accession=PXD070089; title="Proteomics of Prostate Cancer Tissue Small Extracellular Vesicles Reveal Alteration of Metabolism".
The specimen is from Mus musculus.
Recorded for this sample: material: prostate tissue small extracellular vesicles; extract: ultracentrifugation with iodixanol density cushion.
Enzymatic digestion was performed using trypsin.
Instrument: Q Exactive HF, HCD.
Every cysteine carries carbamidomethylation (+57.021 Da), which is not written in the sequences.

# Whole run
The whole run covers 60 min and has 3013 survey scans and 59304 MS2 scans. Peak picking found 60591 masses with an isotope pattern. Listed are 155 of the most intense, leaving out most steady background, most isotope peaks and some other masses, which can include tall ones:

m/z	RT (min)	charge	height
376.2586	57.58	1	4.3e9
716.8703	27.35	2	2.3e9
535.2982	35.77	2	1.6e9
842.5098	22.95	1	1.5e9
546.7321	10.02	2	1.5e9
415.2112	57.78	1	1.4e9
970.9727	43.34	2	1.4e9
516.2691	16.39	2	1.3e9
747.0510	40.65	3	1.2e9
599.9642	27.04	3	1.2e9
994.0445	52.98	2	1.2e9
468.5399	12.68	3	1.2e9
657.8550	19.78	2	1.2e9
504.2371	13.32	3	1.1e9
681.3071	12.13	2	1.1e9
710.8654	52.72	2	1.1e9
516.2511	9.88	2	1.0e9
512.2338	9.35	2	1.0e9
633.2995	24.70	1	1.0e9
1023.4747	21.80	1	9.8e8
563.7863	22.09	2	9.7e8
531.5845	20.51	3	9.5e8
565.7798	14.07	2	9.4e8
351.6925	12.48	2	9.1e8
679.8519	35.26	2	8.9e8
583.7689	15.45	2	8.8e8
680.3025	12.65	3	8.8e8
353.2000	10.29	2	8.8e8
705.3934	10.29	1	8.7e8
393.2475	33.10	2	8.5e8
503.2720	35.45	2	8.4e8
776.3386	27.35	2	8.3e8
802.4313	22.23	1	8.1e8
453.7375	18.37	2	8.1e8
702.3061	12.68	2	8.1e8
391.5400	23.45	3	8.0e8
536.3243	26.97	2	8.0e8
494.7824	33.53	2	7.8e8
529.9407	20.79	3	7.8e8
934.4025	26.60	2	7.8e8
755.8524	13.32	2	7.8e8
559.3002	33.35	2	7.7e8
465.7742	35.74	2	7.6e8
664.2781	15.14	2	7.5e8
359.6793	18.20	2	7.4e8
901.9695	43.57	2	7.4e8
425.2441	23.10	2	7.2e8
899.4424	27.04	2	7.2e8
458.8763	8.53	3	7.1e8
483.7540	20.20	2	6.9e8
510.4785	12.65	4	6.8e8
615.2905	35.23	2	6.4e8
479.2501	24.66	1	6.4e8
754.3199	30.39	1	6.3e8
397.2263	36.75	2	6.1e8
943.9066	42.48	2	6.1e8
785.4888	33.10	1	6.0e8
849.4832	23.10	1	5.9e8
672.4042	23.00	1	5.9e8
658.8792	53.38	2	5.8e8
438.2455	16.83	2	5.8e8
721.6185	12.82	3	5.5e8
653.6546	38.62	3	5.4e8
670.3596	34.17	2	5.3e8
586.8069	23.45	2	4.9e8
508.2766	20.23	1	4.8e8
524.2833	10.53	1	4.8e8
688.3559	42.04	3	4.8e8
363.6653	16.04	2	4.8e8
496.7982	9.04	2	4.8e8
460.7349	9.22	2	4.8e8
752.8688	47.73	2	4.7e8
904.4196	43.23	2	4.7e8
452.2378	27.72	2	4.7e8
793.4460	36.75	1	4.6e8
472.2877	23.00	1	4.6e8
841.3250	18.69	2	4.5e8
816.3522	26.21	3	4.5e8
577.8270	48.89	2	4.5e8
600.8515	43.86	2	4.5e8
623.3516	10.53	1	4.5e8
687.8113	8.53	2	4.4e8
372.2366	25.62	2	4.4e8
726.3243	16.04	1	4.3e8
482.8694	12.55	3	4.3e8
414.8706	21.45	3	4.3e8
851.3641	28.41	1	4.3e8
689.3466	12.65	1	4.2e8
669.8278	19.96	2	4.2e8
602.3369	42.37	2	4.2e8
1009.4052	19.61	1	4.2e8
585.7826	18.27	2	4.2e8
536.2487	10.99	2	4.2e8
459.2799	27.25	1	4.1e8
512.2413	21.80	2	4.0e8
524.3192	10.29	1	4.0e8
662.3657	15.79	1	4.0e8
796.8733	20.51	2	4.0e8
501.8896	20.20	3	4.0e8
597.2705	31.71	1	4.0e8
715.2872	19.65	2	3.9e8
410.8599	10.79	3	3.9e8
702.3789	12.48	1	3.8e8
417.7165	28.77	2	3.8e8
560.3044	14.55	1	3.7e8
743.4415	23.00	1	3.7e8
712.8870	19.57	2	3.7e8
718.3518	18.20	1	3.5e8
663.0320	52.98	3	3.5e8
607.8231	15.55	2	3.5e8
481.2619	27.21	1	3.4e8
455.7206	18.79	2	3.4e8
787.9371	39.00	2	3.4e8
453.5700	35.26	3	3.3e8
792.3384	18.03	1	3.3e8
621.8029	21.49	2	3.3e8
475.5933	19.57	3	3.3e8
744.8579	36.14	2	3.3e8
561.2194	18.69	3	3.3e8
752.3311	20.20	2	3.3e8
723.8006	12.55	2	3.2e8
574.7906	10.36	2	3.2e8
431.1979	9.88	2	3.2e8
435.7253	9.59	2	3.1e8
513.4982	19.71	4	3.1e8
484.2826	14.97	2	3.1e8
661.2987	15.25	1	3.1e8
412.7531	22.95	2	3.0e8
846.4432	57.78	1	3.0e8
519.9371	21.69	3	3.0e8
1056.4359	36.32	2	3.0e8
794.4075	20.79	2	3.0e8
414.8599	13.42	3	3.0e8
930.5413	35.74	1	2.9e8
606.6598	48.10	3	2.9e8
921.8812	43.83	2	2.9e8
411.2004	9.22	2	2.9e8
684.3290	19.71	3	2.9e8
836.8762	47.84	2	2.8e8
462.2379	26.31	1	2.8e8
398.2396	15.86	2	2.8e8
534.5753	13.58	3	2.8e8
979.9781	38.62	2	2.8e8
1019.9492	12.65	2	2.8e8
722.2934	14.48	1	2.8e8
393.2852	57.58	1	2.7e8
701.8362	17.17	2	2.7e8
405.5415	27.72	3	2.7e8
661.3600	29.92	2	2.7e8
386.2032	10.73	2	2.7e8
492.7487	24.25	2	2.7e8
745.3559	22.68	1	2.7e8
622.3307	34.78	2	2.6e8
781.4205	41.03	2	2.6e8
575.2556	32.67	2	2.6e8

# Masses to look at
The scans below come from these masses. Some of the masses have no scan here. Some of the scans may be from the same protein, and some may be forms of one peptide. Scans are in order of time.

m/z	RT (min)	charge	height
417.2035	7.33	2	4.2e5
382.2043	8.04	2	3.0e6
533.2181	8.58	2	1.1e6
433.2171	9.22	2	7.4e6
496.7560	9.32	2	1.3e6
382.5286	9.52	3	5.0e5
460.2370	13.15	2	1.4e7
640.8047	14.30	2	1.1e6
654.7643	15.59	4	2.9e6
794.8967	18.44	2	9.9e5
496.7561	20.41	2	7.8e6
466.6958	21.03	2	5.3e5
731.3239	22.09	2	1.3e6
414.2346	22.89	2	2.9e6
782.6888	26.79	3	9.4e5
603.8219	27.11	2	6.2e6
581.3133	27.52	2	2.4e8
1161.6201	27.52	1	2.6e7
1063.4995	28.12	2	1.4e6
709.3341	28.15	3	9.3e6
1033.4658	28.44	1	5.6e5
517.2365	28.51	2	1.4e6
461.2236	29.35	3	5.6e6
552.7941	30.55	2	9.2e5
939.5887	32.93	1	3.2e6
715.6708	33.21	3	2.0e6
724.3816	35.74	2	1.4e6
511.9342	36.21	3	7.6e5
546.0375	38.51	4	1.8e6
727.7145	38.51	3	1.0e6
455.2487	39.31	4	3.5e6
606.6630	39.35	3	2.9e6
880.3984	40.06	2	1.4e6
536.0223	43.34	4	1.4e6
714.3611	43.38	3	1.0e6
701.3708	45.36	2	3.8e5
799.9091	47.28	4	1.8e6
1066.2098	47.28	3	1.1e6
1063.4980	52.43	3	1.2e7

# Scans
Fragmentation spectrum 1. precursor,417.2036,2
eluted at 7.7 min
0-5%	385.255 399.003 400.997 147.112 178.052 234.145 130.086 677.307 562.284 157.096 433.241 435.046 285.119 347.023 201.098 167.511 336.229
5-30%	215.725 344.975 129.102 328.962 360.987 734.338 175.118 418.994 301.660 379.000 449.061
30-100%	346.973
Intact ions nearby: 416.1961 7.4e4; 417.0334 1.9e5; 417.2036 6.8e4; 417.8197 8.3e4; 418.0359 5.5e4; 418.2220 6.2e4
Peak assignments:
  129.102 a2
  130.086 y1-NH3
  147.112 y1
  157.096 b2
  234.145 y2
  433.241 y4
  562.284 y5
  677.307 y6
  734.338 y7
Shortlist:
#1 VGDEAQSK, 95%

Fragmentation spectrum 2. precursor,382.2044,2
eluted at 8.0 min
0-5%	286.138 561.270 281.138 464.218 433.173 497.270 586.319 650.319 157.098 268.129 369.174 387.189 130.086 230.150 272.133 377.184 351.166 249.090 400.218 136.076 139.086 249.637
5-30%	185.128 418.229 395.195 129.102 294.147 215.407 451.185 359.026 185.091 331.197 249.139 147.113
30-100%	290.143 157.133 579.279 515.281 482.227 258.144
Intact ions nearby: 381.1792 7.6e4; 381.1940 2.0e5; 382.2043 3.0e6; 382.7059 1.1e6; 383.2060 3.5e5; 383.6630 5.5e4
Peak assignments:
  129.102 y1-H2O
  130.086 y1-NH3
  147.113 y1
  157.098 int. PS-CO
  157.133 a2
  185.091 int. PS
  185.128 b2
  230.150 y2-CH4SO
  249.090 int. TM(+15.99)
  258.144 y5-CH4SO^2+
  268.129 int. PST-H2O
  281.138 y5-H2O^2+
  286.138 int. PST
  290.143 y5^2+
  294.147 y2
  331.197 y3-CH4SO
  377.184 y3-H2O
  395.195 y3
  418.229 y4-CH4SO
  433.173 int. PSTM(+15.99)
  464.218 y4-H2O
  482.227 y4
  515.281 y5-CH4SO
  561.270 y5-H2O
  579.279 y5
  586.319 y6-CH4SO
  650.319 y6
Shortlist:
#1 LAPSTM(+15.99)K, 99%

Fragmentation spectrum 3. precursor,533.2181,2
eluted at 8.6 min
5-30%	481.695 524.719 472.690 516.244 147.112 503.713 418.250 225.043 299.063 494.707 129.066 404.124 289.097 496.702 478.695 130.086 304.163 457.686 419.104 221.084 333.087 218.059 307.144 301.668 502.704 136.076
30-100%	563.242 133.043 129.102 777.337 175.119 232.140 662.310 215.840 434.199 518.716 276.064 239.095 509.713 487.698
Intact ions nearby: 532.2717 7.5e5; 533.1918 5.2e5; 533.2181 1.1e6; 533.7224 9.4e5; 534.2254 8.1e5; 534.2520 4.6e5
Peak assignments:
  129.066 b2
  133.043 C(cam) immonium
  175.119 y1
  232.140 y2
  289.097 b3
  333.087 int. GCD
  404.124 b4
  434.199 y4
  563.242 y5
  662.310 y6
  777.337 y7
Shortlist:
#1 AGCDVESDGR, 99%

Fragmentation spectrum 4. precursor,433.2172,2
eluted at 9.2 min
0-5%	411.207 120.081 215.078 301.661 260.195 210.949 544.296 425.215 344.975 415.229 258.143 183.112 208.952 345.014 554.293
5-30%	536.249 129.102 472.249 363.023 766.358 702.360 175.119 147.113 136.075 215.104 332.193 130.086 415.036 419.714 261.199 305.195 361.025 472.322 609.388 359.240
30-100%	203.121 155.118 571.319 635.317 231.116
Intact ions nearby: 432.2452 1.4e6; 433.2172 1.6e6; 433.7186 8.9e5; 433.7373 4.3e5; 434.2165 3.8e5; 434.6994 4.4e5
Peak assignments:
  129.102 y1-H2O
  130.086 y1-NH3
  147.113 y1
  203.121 a2
  231.116 b2
  258.143 y2-NH3
  332.193 y3
  415.229 y4-CH4SO
  472.249 y5-CH4SO
  536.249 y5
  571.319 y6-CH4SO
  635.317 y6
  702.360 y7-CH4SO
  766.358 y7
Shortlist:
#1 VMVGM(+15.99)GQK, 99%

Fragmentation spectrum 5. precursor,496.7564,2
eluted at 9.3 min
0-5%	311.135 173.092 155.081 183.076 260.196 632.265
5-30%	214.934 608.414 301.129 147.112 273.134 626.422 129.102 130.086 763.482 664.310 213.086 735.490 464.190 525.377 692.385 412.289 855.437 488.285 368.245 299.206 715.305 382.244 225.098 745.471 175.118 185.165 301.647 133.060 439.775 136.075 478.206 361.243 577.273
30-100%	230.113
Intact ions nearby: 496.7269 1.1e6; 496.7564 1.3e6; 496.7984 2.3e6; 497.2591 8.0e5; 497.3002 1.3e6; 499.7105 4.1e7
Peak assignments:
  129.102 y1-H2O
  130.086 y1-NH3
  136.075 Y immonium
  147.112 y1
  260.196 y2
  273.134 a2
  301.129 b2
  361.243 y3
  632.265 b5
  692.385 y6
  715.305 b6-H2O
  855.437 y7
Shortlist:
#1 HYTTETIK, 99%

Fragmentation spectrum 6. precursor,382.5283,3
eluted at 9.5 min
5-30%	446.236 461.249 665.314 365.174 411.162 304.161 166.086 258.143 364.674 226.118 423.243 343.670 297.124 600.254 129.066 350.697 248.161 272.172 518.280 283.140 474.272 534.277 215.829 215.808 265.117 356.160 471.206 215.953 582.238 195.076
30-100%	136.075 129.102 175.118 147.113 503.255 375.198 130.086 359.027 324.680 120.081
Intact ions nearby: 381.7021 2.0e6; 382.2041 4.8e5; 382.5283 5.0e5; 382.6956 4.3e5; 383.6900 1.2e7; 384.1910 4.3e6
Peak assignments:
  175.118 y1
  304.161 y2
  375.198 y3
  446.236 y4
  503.255 y5
Shortlist:
#1 KWEQAGAAER, 99%

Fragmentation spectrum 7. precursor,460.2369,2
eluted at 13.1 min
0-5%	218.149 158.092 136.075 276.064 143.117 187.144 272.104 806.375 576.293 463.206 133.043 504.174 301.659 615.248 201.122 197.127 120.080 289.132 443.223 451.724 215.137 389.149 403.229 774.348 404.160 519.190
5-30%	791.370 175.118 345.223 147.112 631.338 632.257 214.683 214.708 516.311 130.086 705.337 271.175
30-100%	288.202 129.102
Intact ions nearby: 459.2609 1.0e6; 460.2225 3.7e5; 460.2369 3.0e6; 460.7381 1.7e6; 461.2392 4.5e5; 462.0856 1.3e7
Peak assignments:
  133.043 C(cam) immonium
  158.092 y1-NH3
  175.118 y1
  271.175 y2-NH3
  272.104 b2-NH3
  276.064 int. CD
  288.202 y2
  289.132 b2
  389.149 int. CDI
  403.229 y3
  404.160 b3
  451.724 precursor-NH3^2+
  504.174 int. CDID
  516.311 y4
  615.248 b5-NH3
  631.338 y5
  774.348 y6-NH3
  791.370 y6
Shortlist:
#1 KCDIDIR, 99%

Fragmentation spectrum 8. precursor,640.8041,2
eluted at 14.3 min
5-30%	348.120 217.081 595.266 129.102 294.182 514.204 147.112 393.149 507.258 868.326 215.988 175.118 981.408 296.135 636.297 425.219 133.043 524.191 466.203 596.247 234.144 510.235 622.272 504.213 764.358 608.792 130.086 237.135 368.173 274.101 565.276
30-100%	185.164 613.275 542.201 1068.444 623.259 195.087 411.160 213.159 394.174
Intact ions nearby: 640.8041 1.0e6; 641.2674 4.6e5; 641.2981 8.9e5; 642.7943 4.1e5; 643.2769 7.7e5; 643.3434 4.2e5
Peak assignments:
  129.102 y1-H2O
  130.086 y1-NH3
  133.043 C(cam) immonium
  147.112 y1
  185.164 a2
  213.159 b2
  234.144 y2
  394.174 y3
  507.258 y4
  636.297 y5
  764.358 y6
  981.408 y8
  1068.444 y9
Shortlist:
#1 IVSGCQEICSK, 99%

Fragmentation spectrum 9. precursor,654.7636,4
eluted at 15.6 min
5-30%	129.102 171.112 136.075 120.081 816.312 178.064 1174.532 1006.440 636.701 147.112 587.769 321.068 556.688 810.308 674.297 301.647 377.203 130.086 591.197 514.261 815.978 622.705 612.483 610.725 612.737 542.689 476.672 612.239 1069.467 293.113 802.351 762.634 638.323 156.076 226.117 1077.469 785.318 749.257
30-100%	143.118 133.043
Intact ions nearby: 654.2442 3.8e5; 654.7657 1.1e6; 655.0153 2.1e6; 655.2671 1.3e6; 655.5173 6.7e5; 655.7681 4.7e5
Peak assignments:
  120.081 F immonium
  129.102 y1-H2O
  130.086 y1-NH3
  133.043 C(cam) immonium
  143.118 a2
  147.112 y1
  171.112 b2
  226.117 int. PAG
  321.068 int. CC
  377.203 y3
  514.261 y4
  587.769 y10^2+
  612.239 y19^4+
  674.297 y5
  762.634 y18^3+
  785.318 y6-NH3
  802.351 y6
  815.978 y19^3+
  816.312 y19^3+ isotope
  1006.440 y8
  1077.469 y9
  1174.532 y10
Shortlist:
#1 AVCCEDHIHCCPAGFQCHTEK, 99%

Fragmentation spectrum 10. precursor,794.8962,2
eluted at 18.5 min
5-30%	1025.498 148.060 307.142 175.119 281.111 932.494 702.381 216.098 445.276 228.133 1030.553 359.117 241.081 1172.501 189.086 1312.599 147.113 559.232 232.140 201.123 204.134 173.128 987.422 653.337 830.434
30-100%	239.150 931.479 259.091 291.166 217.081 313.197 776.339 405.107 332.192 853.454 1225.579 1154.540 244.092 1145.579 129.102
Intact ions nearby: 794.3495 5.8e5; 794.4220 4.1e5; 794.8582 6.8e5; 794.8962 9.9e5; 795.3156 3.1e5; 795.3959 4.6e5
Peak assignments:
  129.102 y1-H2O
  147.113 y1
  173.128 a2
  201.123 b2
  228.133 int. LGG
  332.192 y4
  359.117 int. NED
  445.276 y5
  559.232 b5
  702.381 y7
  830.434 y8
  931.479 y9
  1030.553 y10
  1145.579 y11
Shortlist:
#1 VTNEDVTQEQLGGAK, 99%

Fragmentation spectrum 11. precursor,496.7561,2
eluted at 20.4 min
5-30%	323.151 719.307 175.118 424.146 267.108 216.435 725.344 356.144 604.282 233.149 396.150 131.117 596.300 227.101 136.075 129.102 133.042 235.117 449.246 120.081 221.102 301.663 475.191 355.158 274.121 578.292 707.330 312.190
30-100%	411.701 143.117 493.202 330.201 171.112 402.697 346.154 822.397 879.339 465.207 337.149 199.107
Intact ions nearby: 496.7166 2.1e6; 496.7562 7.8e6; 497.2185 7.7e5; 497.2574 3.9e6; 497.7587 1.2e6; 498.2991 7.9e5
Peak assignments:
  143.117 a2
  171.112 b2
  199.107 int. PT
  227.101 int. PE
  233.149 y2
  235.117 int. HP
  267.108 int. EH
  312.190 y3-H2O
  323.151 b6-H2O^2+
  330.201 y3
  356.144 int. PEE
  396.150 int. EEH
  402.697 y7-H2O^2+
  411.701 y7^2+
  449.246 y4-H2O
  465.207 int. EHPT
  493.202 int. PEEH
  578.292 y5-H2O
  596.300 y5
  707.330 y6-H2O
  725.344 y6
  822.397 y7
Shortlist:
#1 VAPEEHPTL, 99%

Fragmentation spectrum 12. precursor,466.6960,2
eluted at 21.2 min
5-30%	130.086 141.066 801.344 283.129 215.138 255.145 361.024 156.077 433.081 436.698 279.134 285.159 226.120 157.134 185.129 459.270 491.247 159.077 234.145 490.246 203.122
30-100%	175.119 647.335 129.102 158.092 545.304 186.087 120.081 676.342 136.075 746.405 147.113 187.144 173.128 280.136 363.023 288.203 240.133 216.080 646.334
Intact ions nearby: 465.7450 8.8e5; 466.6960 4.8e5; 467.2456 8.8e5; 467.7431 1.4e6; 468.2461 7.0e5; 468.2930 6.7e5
Peak assignments:
  120.081 F immonium
  129.102 y1-H2O
  130.086 y1-NH3
  147.113 y1
  234.145 y2
  801.344 y7
Shortlist:
#1 MSDMSFSK, 75%

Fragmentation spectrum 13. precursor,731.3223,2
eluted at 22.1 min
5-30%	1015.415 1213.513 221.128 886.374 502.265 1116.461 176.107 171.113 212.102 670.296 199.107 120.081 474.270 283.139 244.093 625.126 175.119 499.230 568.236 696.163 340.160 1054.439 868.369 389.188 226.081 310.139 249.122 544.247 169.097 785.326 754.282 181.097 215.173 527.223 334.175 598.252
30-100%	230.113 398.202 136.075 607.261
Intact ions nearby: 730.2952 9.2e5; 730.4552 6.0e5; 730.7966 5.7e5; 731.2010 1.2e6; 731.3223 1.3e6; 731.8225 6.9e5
Peak assignments:
  120.081 F immonium
  136.075 Y immonium
  175.119 y1
  221.128 a2
  249.122 b2
  598.252 y10-H2O^2+
  607.261 y10^2+
  670.296 y5
  785.326 y6
  886.374 y7
  1015.415 y8
  1116.461 y9
  1213.513 y10
Shortlist:
#1 FTPTETDTYACR, 99%

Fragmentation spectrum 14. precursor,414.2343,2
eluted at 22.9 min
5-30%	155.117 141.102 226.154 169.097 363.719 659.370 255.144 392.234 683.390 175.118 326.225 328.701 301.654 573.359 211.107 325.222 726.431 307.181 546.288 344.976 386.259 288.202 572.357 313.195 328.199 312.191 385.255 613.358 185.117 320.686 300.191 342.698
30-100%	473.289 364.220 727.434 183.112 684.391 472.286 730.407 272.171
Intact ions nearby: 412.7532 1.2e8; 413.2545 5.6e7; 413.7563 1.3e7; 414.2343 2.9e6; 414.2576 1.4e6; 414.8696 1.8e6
Peak assignments:
  141.102 a2
  169.097 b2
  175.118 y1
  288.202 y2
  546.288 y4
  659.370 y5
  730.407 y6
Shortlist:
#1 PALEELR, 98%

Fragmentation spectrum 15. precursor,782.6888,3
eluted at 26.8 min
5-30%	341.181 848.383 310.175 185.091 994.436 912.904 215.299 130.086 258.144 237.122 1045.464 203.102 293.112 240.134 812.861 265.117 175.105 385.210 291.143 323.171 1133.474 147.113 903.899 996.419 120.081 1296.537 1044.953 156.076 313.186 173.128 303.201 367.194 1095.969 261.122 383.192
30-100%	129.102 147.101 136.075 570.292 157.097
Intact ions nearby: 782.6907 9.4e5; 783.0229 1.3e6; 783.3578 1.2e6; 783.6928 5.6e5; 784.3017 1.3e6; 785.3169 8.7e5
Peak assignments:
  129.102 a2
  130.086 y1-NH3
  136.075 Y immonium
  147.113 y1
  157.097 b2
  185.091 int. TT-H2O
  203.102 int. TT
  237.122 y3^2+
  240.134 b3-H2O
  258.144 b3
  261.122 int. PY
  265.117 int. TY
  293.112 int. YE
  310.175 y2
  341.181 b4-H2O
  570.292 y4
  812.861 y12^2+
  848.383 y13^2+
  903.899 y14-H2O^2+
  912.904 y14^2+
  994.436 y15^2+
  996.419 y7
  1044.953 y16^2+
  1133.474 y8
  1296.537 y9
Shortlist:
#1 GVTTYEASIQYHCHEPYYK, 99%

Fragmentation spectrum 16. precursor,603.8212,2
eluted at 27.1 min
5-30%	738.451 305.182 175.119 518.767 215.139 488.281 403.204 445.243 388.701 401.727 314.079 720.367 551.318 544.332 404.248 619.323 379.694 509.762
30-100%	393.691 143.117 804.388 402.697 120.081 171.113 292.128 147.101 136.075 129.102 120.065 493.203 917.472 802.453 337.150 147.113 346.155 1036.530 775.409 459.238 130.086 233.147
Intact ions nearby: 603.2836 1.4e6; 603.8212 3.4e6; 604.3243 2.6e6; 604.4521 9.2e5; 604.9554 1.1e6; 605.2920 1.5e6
Against scan 11, this peptide measures about 214.13 Da heavier. The peaks in common include scan 11's b2. Shifted by that mass, divided by the ion's charge: that scan's y3 to 544.332 (y5 here), y7 to 1036.530 (y9 here), y7^2+ to 518.767 (y9^2+ here).
Peak assignments:
  120.065 y1
  143.117 a2
  171.113 b2
  215.139 y2-H2O
  233.147 y2
  493.203 int. PEEH
  509.762 y9-H2O^2+
  518.767 y9^2+
  544.332 y5
  1036.530 y9
Shortlist:
#1 VAPEEHPTLLT, 65%

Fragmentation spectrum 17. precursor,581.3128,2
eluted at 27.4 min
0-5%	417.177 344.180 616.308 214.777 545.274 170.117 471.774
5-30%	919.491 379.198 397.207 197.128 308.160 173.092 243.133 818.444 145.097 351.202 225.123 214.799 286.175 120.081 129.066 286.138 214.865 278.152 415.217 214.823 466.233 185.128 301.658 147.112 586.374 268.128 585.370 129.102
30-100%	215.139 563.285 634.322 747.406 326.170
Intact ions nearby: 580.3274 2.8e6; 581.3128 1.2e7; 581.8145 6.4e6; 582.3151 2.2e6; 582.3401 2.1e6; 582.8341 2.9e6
Peak assignments:
  129.102 y1-H2O
  145.097 int. TA-CO
  147.112 y1
  173.092 int. TA
  185.128 int. AL
  215.139 a2
  225.123 b2-H2O
  243.133 b2
  268.128 int. PST-H2O
  278.152 y2
  286.138 int. PST
  286.175 int. ITA
  326.170 b3-H2O
  344.180 b3
  379.198 y3
  397.207 b4-H2O
  415.217 b4
  417.177 int. PSTM
  466.233 y4
  545.274 y5-H2O
  563.285 y5
  616.308 y6-H2O
  634.322 y6
  747.406 y7
  818.444 y8
  919.491 y9
Shortlist:
#1 EITALAPSTMK, 99%

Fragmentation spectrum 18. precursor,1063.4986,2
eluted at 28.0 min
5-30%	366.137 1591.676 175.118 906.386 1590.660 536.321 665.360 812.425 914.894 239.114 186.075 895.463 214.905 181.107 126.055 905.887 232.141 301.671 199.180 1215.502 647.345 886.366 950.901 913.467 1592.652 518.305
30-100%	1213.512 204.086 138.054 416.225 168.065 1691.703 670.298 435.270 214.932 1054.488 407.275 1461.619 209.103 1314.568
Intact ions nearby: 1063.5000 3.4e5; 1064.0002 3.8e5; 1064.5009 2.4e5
Against scan 13, the neutral mass is about 664.35 Da heavier. The peaks in common include that scan's y1, y5, y7 and y10. Moved by the same mass: that scan's b2 to 913.467 (b8 here).
Peak assignments:
  175.118 y1
  181.107 int. AH-CO
  199.180 a2
  209.103 int. AH
  239.114 int. HT
  407.275 a4
  435.270 b4
  518.305 b5-H2O
  536.321 b5
  647.345 b6-H2O
  665.360 b6
  670.298 y5
  812.425 b7
  886.366 y7
  895.463 b8-H2O
  905.887 y15-H2O^2+
  906.386 y15-NH3^2+
  913.467 b8
  914.894 y15^2+
  1054.488 precursor-H2O^2+
  1213.512 y10
  1314.568 y11
  1461.619 y12
  1590.660 y13
  1591.676 y13 isotope
  1691.703 y14
Shortlist:
#1 ILAHTEFTPTETDTYACR, 99%

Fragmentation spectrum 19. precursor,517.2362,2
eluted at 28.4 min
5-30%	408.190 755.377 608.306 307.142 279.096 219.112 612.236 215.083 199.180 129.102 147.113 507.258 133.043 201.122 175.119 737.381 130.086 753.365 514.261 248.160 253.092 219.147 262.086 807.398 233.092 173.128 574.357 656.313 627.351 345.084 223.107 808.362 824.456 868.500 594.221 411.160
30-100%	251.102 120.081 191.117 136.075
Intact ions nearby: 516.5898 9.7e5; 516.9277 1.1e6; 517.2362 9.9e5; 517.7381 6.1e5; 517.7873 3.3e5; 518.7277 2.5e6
Peak assignments:
  120.081 F immonium
  129.102 y1-H2O
  130.086 y1-NH3
  133.043 C(cam) immonium
  136.075 Y immonium
  147.113 y1
  173.128 int. TV-CO
  201.122 int. TV
  251.102 a2
  262.086 int. TC
  279.096 b2
  307.142 y2
  408.190 y3
  507.258 y4
  608.306 y5
  755.377 y6
Shortlist:
#1 DYFTVTCK, 99%

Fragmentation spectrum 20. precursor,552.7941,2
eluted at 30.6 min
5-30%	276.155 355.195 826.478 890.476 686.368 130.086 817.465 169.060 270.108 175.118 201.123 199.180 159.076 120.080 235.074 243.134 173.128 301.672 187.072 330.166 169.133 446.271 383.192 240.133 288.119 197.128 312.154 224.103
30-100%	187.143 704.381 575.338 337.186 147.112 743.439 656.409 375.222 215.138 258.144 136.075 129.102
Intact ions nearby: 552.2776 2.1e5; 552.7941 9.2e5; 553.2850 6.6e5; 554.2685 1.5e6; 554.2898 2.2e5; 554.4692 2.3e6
Peak assignments:
  129.102 y1-H2O
  130.086 y1-NH3
  147.112 y1
  159.076 a2
  169.060 b2-H2O
  173.128 int. SI-CO
  187.072 b2
  187.143 int. TL-CO
  197.128 int. TL-H2O
  201.123 int. SI
  215.138 int. TL
  243.134 int. LE
  258.144 y2-H2O
  270.108 b3-H2O
  276.155 y2
  288.119 b3
  312.154 int. LES-H2O
  330.166 int. LES
  375.222 y3
  383.192 b4-H2O
  575.338 y5
  686.368 y6-H2O
  704.381 y6
  817.465 y7
Shortlist:
#1 EGTLESIVEK, 99%

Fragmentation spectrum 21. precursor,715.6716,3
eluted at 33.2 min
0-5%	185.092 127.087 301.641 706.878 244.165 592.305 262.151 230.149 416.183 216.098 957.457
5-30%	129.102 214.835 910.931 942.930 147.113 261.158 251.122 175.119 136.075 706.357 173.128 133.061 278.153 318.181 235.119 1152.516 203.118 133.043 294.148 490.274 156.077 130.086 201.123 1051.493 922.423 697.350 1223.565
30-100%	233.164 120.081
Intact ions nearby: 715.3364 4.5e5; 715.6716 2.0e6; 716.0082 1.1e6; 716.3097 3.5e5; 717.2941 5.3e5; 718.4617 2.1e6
Peak assignments:
  120.081 F immonium
  129.102 y1-H2O
  130.086 y1-NH3
  136.075 Y immonium
  147.113 y1
  173.128 int. SI-CO
  201.123 int. SI
  216.098 int. SAG
  233.164 a2
  261.158 b2
  278.153 y2
  318.181 b3
  592.305 y5
  697.350 y12^2+
  922.423 b9
  942.930 y17^2+
  957.457 y8
  1223.565 y10
Shortlist:
#1 FIGM(+15.99)ESAGIHETTYNSIMK, 90%

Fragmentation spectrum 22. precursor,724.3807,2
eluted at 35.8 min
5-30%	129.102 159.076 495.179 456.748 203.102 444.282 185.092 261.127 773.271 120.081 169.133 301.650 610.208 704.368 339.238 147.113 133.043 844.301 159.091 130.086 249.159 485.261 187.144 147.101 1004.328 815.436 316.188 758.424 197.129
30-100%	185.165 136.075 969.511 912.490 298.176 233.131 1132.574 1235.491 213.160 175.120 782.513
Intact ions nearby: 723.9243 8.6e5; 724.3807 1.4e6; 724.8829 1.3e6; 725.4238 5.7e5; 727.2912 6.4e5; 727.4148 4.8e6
Peak assignments:
  136.075 Y immonium
  175.120 y1
  185.092 b2-H2O
  203.102 b2
  298.176 b3-H2O
  316.188 b3
  456.748 y10^2+
  485.261 y11^2+
  758.424 y8
  815.436 y9
  912.490 y10
  969.511 y11
  1132.574 y12
Shortlist:
#1 TTIYGPGGGALLGDR, 99%

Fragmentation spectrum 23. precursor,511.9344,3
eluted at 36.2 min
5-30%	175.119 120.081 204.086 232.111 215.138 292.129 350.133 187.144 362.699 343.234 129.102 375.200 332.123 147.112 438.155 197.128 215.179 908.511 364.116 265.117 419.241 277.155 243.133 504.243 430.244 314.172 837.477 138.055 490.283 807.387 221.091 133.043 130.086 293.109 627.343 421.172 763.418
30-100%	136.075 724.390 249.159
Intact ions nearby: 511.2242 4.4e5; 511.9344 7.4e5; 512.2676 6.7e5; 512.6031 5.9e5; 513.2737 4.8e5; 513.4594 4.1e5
Peak assignments:
  136.075 Y immonium
  175.119 y1
  221.091 int. GY
  249.159 a2
  277.155 b2
  292.129 int. GYA
  314.172 y5^2+
  332.123 int. YEG-H2O
  350.133 int. YEG
  362.699 y6^2+
  419.241 y3
  421.172 int. EGYA
  490.283 y4
  627.343 y5
  724.390 y6
  837.477 y7
  908.511 y8
Shortlist:
#1 IYEGYALPHAIMR, 99%

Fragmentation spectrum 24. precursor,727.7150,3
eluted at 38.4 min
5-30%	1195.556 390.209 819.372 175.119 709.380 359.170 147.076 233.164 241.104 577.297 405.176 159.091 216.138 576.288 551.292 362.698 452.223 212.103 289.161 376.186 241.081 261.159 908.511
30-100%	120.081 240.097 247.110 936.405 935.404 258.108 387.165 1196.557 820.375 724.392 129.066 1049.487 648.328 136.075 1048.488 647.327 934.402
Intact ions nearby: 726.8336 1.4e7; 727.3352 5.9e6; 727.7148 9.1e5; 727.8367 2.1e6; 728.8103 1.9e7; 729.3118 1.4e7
Against scan 23, this peptide measures about 647.34 Da heavier. Shared peaks include that scan's y1, y6, y6^2+ and y8.
Peak assignments:
  136.075 Y immonium
  175.119 y1
  362.698 y6^2+
  452.223 b4
  551.292 b5
  724.392 y6
  908.511 y8
Shortlist:
#1 VTHNVPIYEGYALPHAIMR, 85%

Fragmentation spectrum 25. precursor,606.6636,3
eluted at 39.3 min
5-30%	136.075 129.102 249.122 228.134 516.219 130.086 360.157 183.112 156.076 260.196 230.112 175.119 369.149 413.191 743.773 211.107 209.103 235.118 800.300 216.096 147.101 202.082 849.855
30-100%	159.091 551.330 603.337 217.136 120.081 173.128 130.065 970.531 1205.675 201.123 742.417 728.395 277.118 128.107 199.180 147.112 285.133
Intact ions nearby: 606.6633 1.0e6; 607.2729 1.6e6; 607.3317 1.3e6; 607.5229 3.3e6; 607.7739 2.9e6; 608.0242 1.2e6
Peak assignments:
  120.081 F immonium
  129.102 y1-H2O
  130.086 y1-NH3
  147.112 y1
  173.128 a2
  183.112 b2-H2O
  201.123 b2
  260.196 y2
  413.191 int. QFH
  603.337 y10^2+
  1205.675 y10
Shortlist:
#1 VTQFHPPHIEIQMLK, 85%

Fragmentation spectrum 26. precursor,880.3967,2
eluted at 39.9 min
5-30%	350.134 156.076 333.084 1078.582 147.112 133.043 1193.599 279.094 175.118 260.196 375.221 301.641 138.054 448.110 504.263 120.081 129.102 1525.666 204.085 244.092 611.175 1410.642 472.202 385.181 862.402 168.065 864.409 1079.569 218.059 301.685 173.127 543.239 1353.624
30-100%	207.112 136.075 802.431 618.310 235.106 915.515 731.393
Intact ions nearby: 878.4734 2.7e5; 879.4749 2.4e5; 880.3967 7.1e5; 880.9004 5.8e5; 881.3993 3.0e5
Peak assignments:
  129.102 y1-H2O
  133.043 C(cam) immonium
  136.075 Y immonium
  147.112 y1
  207.112 a2
  218.059 int. GC
  235.106 b2
  244.092 int. NE
  260.196 y2
  279.094 int. YD
  333.084 int. DGC
  350.134 b3
  375.221 y3
  448.110 int. DGCD
  472.202 int. LNED
  504.263 y4
  618.310 y5
  731.393 y6
  802.431 y7
  915.515 y8
  1078.582 y9
  1193.599 y10
  1353.624 y11
  1410.642 y12
  1525.666 y13
Shortlist:
#1 AYDGCDYIALNEDLK, 99%

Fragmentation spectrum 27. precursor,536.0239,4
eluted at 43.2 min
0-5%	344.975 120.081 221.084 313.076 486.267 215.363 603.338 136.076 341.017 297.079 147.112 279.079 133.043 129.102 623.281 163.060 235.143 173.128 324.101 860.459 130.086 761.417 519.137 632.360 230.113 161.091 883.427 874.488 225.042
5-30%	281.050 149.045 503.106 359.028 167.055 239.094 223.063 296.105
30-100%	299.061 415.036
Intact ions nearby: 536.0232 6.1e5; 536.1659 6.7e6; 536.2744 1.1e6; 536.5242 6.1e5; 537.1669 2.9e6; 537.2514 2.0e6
Peak assignments:
  120.081 F immonium
  129.102 y1-H2O
  130.086 y1-NH3
  133.043 a1
  136.076 Y immonium
  147.112 y1
  296.105 a2
  324.101 b2
  603.338 y10^2+
  761.417 y6
Shortlist:
#1 CYVTQFHPPHIEIQMLK, 85%

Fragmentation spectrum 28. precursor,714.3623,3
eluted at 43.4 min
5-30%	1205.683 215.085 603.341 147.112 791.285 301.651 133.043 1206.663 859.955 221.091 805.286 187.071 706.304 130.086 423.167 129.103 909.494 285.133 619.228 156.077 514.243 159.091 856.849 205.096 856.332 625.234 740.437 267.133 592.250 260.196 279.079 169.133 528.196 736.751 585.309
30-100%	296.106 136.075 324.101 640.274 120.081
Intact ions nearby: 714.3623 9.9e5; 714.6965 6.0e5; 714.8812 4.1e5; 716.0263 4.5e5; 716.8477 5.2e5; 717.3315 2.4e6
Same neutral mass as scan 27, at another charge and at about the same time. Shared peaks include that scan's b2, y1 and y10^2+.
Peak assignments:
  120.081 F immonium
  129.103 y1-H2O
  130.086 y1-NH3
  133.043 a1
  136.075 Y immonium
  147.112 y1
  260.196 y2
  285.133 int. FH
  296.106 a2
  324.101 b2
  423.167 b3
  514.243 int. TQFH
  603.341 y10^2+
  859.955 y14^2+
  909.494 y15^2+
  1205.683 y10
Shortlist:
#1 CYVTQFHPPHIEIQMLK, 85%

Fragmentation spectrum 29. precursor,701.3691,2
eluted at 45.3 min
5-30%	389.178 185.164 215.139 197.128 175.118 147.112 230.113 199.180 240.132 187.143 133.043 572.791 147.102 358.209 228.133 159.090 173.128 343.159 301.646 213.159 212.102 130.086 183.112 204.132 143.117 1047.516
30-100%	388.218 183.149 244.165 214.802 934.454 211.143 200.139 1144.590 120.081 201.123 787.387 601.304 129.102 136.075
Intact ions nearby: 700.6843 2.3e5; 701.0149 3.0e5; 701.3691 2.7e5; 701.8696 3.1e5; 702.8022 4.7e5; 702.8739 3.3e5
Peak assignments:
  120.081 F immonium
  159.090 W immonium
  212.102 y2-H2O
  230.113 y2
  240.132 b3-H2O
  358.209 int. PIF
  572.791 y9^2+
  601.304 y5
  787.387 y6
  934.454 y7
  1144.590 y9
Shortlist:
#1 GSIPIFWSQRPN, 90%

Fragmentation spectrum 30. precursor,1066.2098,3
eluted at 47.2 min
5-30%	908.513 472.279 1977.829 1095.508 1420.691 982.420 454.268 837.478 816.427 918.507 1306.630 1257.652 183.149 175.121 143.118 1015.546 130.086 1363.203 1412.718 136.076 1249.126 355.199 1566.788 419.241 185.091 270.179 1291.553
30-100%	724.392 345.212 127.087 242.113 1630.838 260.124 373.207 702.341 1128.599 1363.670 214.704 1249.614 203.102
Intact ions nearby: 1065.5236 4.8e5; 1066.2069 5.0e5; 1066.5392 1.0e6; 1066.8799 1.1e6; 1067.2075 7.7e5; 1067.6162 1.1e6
Against scan 24, the neutral mass is about 1015.48 Da heavier. Recurring here: scan 24's y1, y6 and y8. Moved by the same mass: that scan's b5 to 1566.788 (b16 here).
Peak assignments:
  136.076 Y immonium
  175.121 y1
  185.091 b2-H2O
  203.102 b2
  242.113 b3-H2O
  260.124 b3
  270.179 int. GIV
  345.212 a4
  355.199 b4-H2O
  373.207 b4
  419.241 y3
  454.268 b5-H2O
  472.279 b5
  702.341 y12-NH3^2+
  724.392 y6
  837.478 y7
  908.513 y8
  1128.599 y10
  1249.126 y23^2+
  1257.652 y11
  1306.630 y24^2+
  1412.718 y26^2+
  1420.691 y12
  1566.788 b16
  1630.838 y14
Shortlist:
#1 TTGIVLDSGDGVTHNVPIYEGYALPHAIMR, 99%

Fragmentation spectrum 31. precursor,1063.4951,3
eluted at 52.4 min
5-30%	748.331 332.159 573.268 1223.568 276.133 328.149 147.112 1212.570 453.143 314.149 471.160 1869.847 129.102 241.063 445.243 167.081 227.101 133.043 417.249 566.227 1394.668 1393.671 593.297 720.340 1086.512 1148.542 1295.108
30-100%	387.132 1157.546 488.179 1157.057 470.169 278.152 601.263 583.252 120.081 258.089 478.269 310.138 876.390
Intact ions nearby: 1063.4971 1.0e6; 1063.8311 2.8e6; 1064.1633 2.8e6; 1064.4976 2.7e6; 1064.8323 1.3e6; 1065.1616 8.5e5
Compared with scan 21, this peptide measures about 1043.47 Da heavier. The peaks in common include that scan's y1, y2 and y10.
Peak assignments:
  120.081 F immonium
  129.102 y1-H2O
  133.043 a1
  147.112 y1
  227.101 int. PE
  258.089 b2
  276.133 int. FQ
  278.152 y2
  310.138 int. PET-H2O
  314.149 int. PSF-H2O
  328.149 int. PET
  332.159 int. PSF
  387.132 b3
  445.243 int. PSFI
  470.169 b4-H2O
  478.269 y4
  488.179 b4
  573.268 a5
  583.252 b5-H2O
  601.263 b5
  720.340 a6
  748.331 b6
  876.390 b7
  1086.512 y9
  1212.570 y22-NH3^2+
  1223.568 y10
  1393.671 y12
  1394.668 y12 isotope
Shortlist:
#1 CPETLFQPSFIGMESAGIHETTYNSIMK, 90%

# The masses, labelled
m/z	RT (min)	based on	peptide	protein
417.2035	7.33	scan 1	VGDEAQSK	Acta1 (or a close relative)
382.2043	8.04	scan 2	LAPSTM(+15.99)K	Acta1 (or a close relative)
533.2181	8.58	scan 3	AGCDVESDGR	H2-D1
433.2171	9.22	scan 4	VMVGM(+15.99)GQK	Acta1 (or a close relative)
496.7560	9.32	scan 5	HYTTETIK	C1rb (or a close relative)
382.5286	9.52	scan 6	KWEQAGAAER	H2-D1 (or a close relative)
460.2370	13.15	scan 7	KCDIDIR	Acta1 (or a close relative)
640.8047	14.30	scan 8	IVSGCQEICSK	Acaa2
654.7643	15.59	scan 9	AVCCEDHIHCCPAGFQCHTEK	Grn
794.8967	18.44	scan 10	VTNEDVTQEQLGGAK	Pccb
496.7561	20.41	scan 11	VAPEEHPTL	Acta1 (or a close relative)
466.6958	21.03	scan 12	MSDMSFSK (uncertain)	B2m, if the peptide is right
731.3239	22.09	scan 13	FTPTETDTYACR	B2m
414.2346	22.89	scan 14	PALEELR	Psmd2
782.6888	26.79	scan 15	GVTTYEASIQYHCHEPYYK	C1rb (or a close relative)
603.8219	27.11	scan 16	VAPEEHPTLLT (uncertain)	Acta1 (or a close relative), if the peptide is right
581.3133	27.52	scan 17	EITALAPSTMK	Acta1 (or a close relative)
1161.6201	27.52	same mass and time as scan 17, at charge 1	EITALAPSTMK	Acta1 (or a close relative)
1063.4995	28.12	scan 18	ILAHTEFTPTETDTYACR	B2m
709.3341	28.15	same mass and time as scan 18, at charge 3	ILAHTEFTPTETDTYACR	B2m
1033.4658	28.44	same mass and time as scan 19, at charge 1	DYFTVTCK	C1rb
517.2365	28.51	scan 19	DYFTVTCK	C1rb
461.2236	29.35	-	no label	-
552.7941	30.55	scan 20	EGTLESIVEK	Retnlg
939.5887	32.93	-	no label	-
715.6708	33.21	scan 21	FIGM(+15.99)ESAGIHETTYNSIMK	Acta1 (or a close relative)
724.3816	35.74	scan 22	TTIYGPGGGALLGDR	C1rb
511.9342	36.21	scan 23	IYEGYALPHAIMR	Acta1 (or a close relative)
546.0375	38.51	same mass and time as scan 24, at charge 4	VTHNVPIYEGYALPHAIMR	Acta1 (or a close relative)
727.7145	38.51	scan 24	VTHNVPIYEGYALPHAIMR	Acta1 (or a close relative)
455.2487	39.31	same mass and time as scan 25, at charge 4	VTQFHPPHIEIQMLK	B2m
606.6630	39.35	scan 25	VTQFHPPHIEIQMLK	B2m
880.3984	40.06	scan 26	AYDGCDYIALNEDLK	H2-D1 (or a close relative)
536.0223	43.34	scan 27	CYVTQFHPPHIEIQMLK	B2m
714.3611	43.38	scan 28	CYVTQFHPPHIEIQMLK	B2m
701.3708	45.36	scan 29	GSIPIFWSQRPN	Sacm1l
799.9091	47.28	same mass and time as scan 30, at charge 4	TTGIVLDSGDGVTHNVPIYEGYALPHAIMR	Acta1 (or a close relative)
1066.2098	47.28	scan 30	TTGIVLDSGDGVTHNVPIYEGYALPHAIMR	Acta1 (or a close relative)
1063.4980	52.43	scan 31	CPETLFQPSFIGMESAGIHETTYNSIMK	Acta1 (or a close relative)

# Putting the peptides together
- Scans 1, 2, 4, 7, 11, 17, 21, 23, 24, 30 and 31: 11 peptides of Actin, alpha skeletal muscle (Acta1, P68134). These scans cover residues 45-52, 56-63, 98-106, 150-179, 259-292 and 318-328 of its 377 residues. Each could also come from a close relative. Scan 16 may belong here too.
- Scans 3, 6 and 26: 3 peptides of H-2 class I histocompatibility antigen, D-D alpha chain (H2-D1, P01900). These scans cover residues 123-132, 141-155 and 170-179 of its 365 residues. 2 of the peptides could also come from a close relative.
- Scans 5, 15, 19 and 22: 4 peptides of Complement C1r-B subcomponent (C1rb, Q8CFG9). These scans cover residues 300-307, 331-338, 393-411 and 480-494 of its 706 residues. 2 of the peptides could also come from a close relative.
- Scans 13, 18, 25, 27 and 28: 4 peptides of Beta-2-microglobulin (B2m, P01887). These scans cover residues 45-61 and 84-101 of its 119 residues. Scan 12 may belong here too.